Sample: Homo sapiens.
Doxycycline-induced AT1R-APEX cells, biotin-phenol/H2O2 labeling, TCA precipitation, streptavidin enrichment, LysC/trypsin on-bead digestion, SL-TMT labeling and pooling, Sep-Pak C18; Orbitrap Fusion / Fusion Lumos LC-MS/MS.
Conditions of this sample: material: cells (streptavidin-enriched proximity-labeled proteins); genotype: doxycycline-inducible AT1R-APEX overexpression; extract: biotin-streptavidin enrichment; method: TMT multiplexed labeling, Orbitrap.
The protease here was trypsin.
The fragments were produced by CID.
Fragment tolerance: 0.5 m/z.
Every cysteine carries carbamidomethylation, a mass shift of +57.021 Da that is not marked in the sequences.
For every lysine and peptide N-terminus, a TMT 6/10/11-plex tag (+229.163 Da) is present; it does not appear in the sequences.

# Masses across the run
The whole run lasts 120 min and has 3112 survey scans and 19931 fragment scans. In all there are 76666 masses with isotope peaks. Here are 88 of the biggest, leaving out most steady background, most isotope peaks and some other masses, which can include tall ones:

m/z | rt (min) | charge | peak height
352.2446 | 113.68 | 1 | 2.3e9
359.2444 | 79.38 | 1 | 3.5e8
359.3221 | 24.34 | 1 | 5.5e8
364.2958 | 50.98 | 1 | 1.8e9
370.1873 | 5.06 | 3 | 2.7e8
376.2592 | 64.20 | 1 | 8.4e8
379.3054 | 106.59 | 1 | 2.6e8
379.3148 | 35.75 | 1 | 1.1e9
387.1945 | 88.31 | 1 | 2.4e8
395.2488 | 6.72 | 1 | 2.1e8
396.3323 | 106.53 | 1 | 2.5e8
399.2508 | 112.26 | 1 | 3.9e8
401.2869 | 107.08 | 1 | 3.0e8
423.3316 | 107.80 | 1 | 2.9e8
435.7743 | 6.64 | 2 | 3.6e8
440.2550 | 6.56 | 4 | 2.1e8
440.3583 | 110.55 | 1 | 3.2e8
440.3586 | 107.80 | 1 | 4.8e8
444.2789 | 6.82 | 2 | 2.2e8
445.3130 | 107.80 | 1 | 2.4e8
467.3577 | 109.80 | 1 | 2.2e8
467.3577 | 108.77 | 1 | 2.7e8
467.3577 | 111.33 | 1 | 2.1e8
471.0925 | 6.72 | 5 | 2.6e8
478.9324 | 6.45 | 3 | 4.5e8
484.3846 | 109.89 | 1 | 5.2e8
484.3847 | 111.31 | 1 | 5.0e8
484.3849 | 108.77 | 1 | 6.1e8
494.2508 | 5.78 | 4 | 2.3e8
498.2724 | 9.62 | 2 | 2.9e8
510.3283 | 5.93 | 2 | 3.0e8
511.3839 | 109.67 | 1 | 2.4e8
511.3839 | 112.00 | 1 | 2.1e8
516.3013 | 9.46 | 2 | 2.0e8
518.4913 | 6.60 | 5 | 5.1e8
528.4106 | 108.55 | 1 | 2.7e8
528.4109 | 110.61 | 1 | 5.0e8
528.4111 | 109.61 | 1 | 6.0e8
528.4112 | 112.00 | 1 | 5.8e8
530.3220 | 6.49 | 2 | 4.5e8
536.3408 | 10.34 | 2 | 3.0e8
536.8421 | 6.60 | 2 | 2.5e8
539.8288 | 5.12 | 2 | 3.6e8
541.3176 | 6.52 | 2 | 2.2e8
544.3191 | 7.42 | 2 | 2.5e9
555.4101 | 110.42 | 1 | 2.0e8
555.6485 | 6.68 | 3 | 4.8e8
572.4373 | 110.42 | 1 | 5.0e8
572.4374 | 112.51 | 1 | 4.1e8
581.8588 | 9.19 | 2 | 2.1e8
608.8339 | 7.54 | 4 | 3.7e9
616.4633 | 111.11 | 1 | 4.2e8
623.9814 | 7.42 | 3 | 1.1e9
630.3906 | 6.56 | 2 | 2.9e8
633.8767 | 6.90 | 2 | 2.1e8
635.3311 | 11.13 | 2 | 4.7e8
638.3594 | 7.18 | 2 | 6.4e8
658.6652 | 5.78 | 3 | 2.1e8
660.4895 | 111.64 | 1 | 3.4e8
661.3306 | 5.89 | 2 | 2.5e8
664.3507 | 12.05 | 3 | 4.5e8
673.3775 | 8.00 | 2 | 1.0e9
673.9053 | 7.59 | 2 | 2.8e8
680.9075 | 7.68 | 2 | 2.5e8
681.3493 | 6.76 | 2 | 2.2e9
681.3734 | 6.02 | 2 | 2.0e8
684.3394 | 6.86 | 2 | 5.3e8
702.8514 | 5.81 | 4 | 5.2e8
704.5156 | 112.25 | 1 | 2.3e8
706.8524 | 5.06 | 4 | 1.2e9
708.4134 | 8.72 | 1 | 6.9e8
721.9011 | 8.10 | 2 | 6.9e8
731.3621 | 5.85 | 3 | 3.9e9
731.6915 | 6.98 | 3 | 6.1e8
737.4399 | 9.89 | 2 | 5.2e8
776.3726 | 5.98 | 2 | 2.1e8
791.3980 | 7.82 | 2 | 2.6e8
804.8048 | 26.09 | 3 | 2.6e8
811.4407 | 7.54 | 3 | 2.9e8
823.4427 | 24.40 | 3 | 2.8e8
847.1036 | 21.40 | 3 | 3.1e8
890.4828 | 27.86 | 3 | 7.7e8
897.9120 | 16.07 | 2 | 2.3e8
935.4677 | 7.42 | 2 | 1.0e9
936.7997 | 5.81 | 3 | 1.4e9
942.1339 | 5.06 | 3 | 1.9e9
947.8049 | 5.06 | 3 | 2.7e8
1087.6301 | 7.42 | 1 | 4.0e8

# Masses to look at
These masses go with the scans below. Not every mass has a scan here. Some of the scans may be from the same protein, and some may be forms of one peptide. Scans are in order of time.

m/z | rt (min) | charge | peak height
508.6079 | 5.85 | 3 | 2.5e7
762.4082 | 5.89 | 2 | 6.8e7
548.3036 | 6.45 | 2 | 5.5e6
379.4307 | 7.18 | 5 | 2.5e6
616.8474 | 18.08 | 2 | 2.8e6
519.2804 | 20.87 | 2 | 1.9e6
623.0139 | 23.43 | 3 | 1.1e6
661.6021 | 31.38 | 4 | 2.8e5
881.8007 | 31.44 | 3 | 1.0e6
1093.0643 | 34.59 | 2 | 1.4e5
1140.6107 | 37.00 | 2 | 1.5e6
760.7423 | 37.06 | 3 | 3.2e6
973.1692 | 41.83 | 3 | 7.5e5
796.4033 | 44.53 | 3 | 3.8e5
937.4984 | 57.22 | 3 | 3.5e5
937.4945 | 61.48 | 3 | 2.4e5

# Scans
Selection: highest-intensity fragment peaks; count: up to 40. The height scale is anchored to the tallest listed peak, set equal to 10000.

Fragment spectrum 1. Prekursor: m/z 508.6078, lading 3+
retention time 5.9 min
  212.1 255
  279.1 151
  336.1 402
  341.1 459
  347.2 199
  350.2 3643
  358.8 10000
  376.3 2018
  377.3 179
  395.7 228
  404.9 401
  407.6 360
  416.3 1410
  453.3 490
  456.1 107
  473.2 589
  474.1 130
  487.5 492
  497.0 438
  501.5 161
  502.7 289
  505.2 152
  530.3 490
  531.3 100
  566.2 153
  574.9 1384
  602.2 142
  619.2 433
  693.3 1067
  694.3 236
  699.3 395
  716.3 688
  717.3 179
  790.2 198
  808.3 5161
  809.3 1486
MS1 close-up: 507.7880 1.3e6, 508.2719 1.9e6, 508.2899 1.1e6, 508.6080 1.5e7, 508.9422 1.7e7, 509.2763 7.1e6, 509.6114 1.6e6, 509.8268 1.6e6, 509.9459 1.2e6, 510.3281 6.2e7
Annotated peaks: y1 376.3; y4 716.3; y4^2 358.8; y5^2 416.3; b3 473.2; b4 530.3; b5 693.3; b6 808.3; b6^2 404.9; b7^2 453.3; b9^2 574.9; y4-NH3 699.3; b6-H2O^2 395.7; precursor-H2O^3 502.7; y1 13C 377.3; b3 13C 474.1; b4 13C 531.3; b5 13C 694.3; y4 13C 717.3; b6 13C 809.3
Proposed peptide: GSVGYDPNEK
Confidence in the match: very strong, 99%

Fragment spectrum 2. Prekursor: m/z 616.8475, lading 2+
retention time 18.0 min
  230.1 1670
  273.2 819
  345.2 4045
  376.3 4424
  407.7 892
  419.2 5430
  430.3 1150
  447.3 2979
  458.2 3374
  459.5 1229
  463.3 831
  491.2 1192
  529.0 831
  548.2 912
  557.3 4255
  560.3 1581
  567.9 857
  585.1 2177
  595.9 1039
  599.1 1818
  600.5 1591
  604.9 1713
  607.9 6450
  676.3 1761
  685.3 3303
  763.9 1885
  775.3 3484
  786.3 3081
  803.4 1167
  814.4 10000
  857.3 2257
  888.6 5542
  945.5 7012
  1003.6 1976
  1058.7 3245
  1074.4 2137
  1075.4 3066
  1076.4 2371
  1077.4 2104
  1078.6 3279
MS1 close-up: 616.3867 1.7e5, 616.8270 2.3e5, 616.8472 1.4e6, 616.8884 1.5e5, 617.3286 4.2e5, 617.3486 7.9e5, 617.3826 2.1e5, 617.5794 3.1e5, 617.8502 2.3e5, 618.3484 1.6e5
Annotated peaks: y3 419.2; y4 548.2; y5 676.3; y6 775.3; y7 888.6; b1 345.2; b2 458.2; b3 557.3; b4 685.3; b5 814.4; b6 945.5; a2 430.3; precursor-H2O^2 607.9
Proposed peptide: DLVQEMIR
Confidence in the match: very strong, 99%

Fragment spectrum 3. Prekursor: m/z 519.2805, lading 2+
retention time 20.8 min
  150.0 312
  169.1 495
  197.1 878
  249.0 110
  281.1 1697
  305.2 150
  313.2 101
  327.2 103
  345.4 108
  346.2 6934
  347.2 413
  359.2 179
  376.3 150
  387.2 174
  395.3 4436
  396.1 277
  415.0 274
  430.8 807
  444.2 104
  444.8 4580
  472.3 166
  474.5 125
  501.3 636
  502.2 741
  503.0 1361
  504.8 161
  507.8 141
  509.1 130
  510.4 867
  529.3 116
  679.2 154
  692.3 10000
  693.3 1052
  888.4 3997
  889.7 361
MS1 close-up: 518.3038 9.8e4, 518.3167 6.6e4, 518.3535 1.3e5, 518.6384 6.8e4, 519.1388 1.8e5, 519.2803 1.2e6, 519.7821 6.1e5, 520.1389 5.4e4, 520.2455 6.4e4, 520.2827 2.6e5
Annotated peaks: y1 150.0; y2 249.0; y3 346.2; b1 359.2; b2 472.3; b3 529.3; b4 692.3; b6 888.4; a3 501.3; precursor-H2O^2 510.4; b4 13C 693.3
Proposed peptide: EIGYPVM
Confidence in the match: very strong, 99%

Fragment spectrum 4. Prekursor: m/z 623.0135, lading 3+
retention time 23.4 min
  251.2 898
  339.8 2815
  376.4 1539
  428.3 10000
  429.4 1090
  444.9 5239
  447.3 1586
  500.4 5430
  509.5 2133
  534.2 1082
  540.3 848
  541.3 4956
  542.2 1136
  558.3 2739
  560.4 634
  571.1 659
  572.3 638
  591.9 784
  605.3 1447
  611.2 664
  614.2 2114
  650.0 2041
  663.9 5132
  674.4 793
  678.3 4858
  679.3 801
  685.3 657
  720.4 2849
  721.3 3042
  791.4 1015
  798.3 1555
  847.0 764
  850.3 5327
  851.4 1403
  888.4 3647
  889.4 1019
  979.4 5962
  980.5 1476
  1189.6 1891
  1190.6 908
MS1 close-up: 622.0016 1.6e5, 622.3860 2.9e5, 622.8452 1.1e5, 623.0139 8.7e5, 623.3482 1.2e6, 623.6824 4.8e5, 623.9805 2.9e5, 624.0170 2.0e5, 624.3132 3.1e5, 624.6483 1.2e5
Annotated peaks: y4 428.3; y5 541.3; y6 678.3; y7 791.4; y8 888.4; y8^2 444.9; y9^2 509.5; b3 558.3; b4 721.3; b5 850.3; b6 979.4; b8 1189.6; b9^2 663.9; b10^2 720.4; b13^2 847.0; y9-H2O^2 500.4; b3-H2O 540.3; y6^2 or y9^3 339.8; y4 13C 429.4; y5 13C 542.2; y6 13C 679.3; b5 13C 851.4; y8 13C 889.4; b6 13C 980.5; b8 13C 1190.6
Proposed peptide: LSQYQ(deam)EPLHLPGVR
Confidence in the match: very strong, 99%

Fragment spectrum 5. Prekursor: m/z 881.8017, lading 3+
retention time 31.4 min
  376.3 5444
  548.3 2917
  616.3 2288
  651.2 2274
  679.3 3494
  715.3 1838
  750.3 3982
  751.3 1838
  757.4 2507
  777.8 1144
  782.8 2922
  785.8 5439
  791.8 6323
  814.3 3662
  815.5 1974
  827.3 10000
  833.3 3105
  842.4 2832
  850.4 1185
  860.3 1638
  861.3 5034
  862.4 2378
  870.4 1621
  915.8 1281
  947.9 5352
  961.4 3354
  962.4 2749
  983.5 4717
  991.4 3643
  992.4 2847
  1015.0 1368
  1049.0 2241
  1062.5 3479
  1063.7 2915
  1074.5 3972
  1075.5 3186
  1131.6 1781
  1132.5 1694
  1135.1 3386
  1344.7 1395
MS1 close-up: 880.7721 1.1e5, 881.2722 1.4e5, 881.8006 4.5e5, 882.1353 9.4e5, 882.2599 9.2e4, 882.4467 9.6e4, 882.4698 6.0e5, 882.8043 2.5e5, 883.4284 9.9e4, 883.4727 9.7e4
Annotated peaks: y1 376.3; y3 548.3; y4 679.3; y5 750.3; y7 991.4; y8 1062.5; y10^2 651.2; y13^2 785.8; y14^2 842.4; y15^2 915.8; y17^2 1015.0; b4 616.3; b5 715.3; b6 814.3; b7 961.4; b8 1074.5; b9 1131.6; b13^2 791.8; b14^2 827.3; b16^2 947.9; b17^2 983.5; y6-H2O 860.3; y6-NH3 861.3; b13-H2O^2 or b13-NH3^2 782.8; y5 13C 751.3; b6 13C 815.5; y6-NH3 13C 862.4; y7 13C 992.4; y8 13C 1063.7; b8 13C 1075.5
Proposed peptide: AAEDVVFIGPDTHAIQAMGDK
Confidence in the match: very strong, 99%

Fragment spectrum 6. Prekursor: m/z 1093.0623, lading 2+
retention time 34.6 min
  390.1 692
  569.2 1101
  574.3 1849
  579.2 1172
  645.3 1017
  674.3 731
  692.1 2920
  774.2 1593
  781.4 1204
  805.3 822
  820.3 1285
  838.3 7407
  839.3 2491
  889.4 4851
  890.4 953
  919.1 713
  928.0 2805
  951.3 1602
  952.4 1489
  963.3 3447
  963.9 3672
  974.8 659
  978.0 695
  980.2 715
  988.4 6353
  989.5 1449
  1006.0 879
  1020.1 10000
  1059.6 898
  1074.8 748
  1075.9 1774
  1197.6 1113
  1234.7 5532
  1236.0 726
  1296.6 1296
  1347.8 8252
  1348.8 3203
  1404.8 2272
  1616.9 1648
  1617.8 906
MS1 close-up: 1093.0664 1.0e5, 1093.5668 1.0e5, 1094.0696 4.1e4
Annotated peaks: y5 569.2; y7 781.4; y8 838.3; y9 951.3; y11 1197.6; y12 1296.6; b1 390.1; b3 574.3; b4 645.3; b5 774.2; b6 889.4; b7 988.4; b9 1234.7; b10 1347.8; b11 1404.8; b13 1616.9; b15^2 928.0; b16^2 963.9; b17^2 1020.1; y8-H2O 820.3; b15-H2O^2 919.1; a8 1059.6; y8 13C 839.3; b6 13C 890.4; b7 13C 989.5; b10 13C 1348.8; b13 13C 1617.8
Proposed peptide: CLAAEDVVFIGPDTHAIQ
Confidence in the match: very strong, 99%

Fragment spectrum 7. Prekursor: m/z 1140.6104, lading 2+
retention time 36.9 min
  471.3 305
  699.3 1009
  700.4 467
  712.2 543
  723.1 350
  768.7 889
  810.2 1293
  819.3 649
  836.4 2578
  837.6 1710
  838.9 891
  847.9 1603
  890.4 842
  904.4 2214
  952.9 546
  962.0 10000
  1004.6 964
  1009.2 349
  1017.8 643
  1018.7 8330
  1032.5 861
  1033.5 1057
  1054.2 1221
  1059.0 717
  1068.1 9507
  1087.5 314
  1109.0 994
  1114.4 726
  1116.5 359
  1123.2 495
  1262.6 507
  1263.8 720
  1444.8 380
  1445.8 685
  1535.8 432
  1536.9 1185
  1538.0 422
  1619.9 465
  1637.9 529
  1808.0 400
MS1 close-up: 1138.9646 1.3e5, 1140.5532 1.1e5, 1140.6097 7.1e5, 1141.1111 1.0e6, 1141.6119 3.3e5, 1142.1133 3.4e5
Annotated peaks: y9 1018.7; y13 1444.8; b2 471.3; b4 699.3; b5 836.4; b7 1032.5; b9 1262.6; b11 1535.8; b11^2 768.7; b14^2 904.4; b15^2 962.0; b5-NH3 819.3; b8-NH3 1116.5; b12-NH3 1619.9; a7 1004.6; b4 13C 700.4; b5 13C 837.6
Proposed peptide: LQVEHPVTECITGLDLVQ
Confidence in the match: very strong, 99%

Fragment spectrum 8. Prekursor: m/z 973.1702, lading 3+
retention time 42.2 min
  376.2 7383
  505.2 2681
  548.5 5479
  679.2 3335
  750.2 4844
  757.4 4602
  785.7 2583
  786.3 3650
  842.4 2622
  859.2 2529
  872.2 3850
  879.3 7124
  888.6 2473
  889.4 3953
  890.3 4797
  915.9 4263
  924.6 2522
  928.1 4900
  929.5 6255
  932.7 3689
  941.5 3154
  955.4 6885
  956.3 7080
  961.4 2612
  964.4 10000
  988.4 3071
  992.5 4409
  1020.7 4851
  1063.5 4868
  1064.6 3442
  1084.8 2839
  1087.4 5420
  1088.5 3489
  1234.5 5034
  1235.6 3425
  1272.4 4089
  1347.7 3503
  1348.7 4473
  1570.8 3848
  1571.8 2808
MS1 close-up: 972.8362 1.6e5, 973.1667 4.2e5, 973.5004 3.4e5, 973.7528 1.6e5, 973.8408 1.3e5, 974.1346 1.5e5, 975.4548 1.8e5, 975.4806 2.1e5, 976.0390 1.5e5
Against scan 5, this peptide measures about 274.11 Da heavier. The peaks in common include that scan's y1, y4, y5, y13^2, y14^2 and y15^2. Shifted by that mass, divided by the ion's charge: that scan's b16^2 to 1084.8 (b18^2 here).
Annotated peaks: y1 376.2; y4 679.2; y5 750.2; y6 879.3; y7 992.5; y8 1063.5; y12^2 757.4; y12^3 505.2; y13 1570.8; y13^2 786.3; y14^2 842.4; y15^2 915.9; b6 889.4; b7 988.4; b8 1087.4; b9 1234.5; b10 1347.7; b14^2 859.2; b15^2 928.1; b18^2 1084.8; y8 13C 1064.6; b8 13C 1088.5; b9 13C 1235.6; y13 13C 1571.8
Proposed peptide: CLAAEDVVFIGPDTHAIQ(deam)AMGDK
Confidence in the match: very strong, 98%

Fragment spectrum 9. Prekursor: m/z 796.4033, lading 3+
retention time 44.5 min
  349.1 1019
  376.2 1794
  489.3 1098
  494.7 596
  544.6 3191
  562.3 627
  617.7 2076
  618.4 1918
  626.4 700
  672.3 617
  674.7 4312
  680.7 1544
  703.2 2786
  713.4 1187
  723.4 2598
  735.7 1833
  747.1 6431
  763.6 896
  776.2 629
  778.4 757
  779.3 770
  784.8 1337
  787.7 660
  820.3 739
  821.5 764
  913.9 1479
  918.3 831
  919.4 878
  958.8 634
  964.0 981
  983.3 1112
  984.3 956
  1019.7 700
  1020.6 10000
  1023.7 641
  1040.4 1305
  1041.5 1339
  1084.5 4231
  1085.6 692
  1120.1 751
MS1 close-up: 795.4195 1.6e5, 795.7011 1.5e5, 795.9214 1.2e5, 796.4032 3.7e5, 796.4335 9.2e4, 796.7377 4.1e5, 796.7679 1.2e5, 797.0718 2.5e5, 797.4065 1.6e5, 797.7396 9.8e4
Compared with scan 8, the neutral mass is about 530.30 Da lighter. The peaks in common include that scan's b18^2. Moved by the same mass: scan 8's y6 to 349.1 (y3 here), y13 to 1040.4 (y10 here).
Annotated peaks: y3 349.1; y9 983.3; y10 1040.4; b9^2 617.7; b10^2 674.7; b11^2 703.2; b18^2 1084.5
Proposed peptide: CLAAEDVVFIGPDTHAIQAM
Confidence in the match: strong, 85%

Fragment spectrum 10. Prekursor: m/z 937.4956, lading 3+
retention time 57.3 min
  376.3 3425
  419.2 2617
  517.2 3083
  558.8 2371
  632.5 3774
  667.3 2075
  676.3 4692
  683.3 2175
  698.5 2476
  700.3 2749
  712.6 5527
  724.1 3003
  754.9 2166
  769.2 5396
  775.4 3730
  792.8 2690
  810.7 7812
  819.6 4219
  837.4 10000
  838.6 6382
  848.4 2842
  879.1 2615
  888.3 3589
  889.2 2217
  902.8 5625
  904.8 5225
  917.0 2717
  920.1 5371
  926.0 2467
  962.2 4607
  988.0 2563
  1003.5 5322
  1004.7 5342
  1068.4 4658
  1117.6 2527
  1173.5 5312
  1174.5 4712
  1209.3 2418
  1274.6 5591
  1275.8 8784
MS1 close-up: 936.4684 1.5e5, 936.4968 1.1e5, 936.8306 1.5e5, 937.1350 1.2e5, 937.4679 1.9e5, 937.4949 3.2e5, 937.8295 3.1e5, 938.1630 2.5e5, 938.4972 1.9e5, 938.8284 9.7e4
Compared with scan 7, this peptide measures about 530.26 Da heavier. The peaks in common include that scan's b11^2, b14^2 and b15^2.
Annotated peaks: y3 419.2; y5 676.3; y6 775.4; y7 888.3; y8 1003.5; y10 1173.5; y11 1274.6; y17^2 988.0; b4 700.3; b5 837.4; b7^2 517.2; b9^2 632.5; b11^2 769.2; b12^2 819.6; b13^2 848.4; b14^2 904.8; b15^2 962.2; b17^2 1068.4; b4-NH3 683.3; b8-NH3 1117.6; y9^2 or b8-H2O^2 558.8; y7 13C 889.2; y10 13C 1174.5
Proposed peptide: LQ(deam)VEHPVTECITGLDLVQEMIR
Confidence in the match: strong, 90%

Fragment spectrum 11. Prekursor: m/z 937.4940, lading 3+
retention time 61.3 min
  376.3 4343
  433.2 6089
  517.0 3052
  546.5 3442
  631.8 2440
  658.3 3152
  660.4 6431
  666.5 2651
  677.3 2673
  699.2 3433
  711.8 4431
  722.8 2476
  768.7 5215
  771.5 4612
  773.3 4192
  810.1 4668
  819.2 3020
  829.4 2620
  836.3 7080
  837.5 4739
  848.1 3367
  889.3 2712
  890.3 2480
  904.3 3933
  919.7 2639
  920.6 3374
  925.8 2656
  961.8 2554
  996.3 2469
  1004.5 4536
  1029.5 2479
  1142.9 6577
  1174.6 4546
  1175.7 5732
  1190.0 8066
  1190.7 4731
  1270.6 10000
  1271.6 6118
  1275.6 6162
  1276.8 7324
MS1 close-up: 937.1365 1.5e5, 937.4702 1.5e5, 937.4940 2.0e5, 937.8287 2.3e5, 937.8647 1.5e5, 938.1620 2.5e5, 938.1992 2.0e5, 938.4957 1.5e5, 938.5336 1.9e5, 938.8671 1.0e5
Same precursor as scan 10, but 4 min later. A modification may sit on another residue here, which would move the fragments between the two sites. The peaks in common include that scan's b7^2, b12^2 and b15^2.
Annotated peaks: y5 677.3; y8 1004.5; y10 1174.6; y11 1275.6; b5 836.3; b7^2 517.0; b9^2 631.8; b10^2 711.8; b11^2 768.7; b12^2 819.2; b14^2 904.3; b15^2 961.8; b5 13C 837.5
Proposed peptide: LQVEHPVTECITGLDLVQ(deam)EMIR
Confidence in the match: moderate, 80%

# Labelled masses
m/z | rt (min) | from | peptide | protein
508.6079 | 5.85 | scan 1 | GSVGYDPNEK | PCCA
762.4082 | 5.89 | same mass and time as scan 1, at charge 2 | GSVGYDPNEK | PCCA
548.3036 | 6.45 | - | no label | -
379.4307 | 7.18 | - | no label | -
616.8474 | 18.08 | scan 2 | DLVQEMIR | PCCA
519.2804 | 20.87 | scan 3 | EIGYPVM | PCCA
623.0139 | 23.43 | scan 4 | LSQYQ(deam)EPLHLPGVR | PCCA
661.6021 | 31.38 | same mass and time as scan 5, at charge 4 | AAEDVVFIGPDTHAIQAMGDK | PCCA
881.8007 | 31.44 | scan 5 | AAEDVVFIGPDTHAIQAMGDK | PCCA
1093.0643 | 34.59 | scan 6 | CLAAEDVVFIGPDTHAIQ | PCCA
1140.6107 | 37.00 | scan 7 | LQVEHPVTECITGLDLVQ | PCCA
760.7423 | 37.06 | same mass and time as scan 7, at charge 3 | LQVEHPVTECITGLDLVQ | PCCA
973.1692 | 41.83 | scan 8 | CLAAEDVVFIGPDTHAIQ(deam)AMGDK | PCCA
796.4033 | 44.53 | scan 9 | CLAAEDVVFIGPDTHAIQAM | PCCA
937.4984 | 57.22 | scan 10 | LQ(deam)VEHPVTECITGLDLVQEMIR | PCCA
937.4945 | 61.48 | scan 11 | LQVEHPVTECITGLDLVQ(deam)EMIR (uncertain) | PCCA, if the peptide is right

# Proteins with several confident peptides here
- Scans 1, 2, 3, 4, 5, 6, 7, 8, 9 and 10: 10 peptides of Propionyl-CoA carboxylase alpha chain, mitochondrial (PCCA, P05165). These scans cover residues 52-61, 155-177, 211-217, 354-375 and 417-430 of its 728 residues. Scan 11 may belong here too.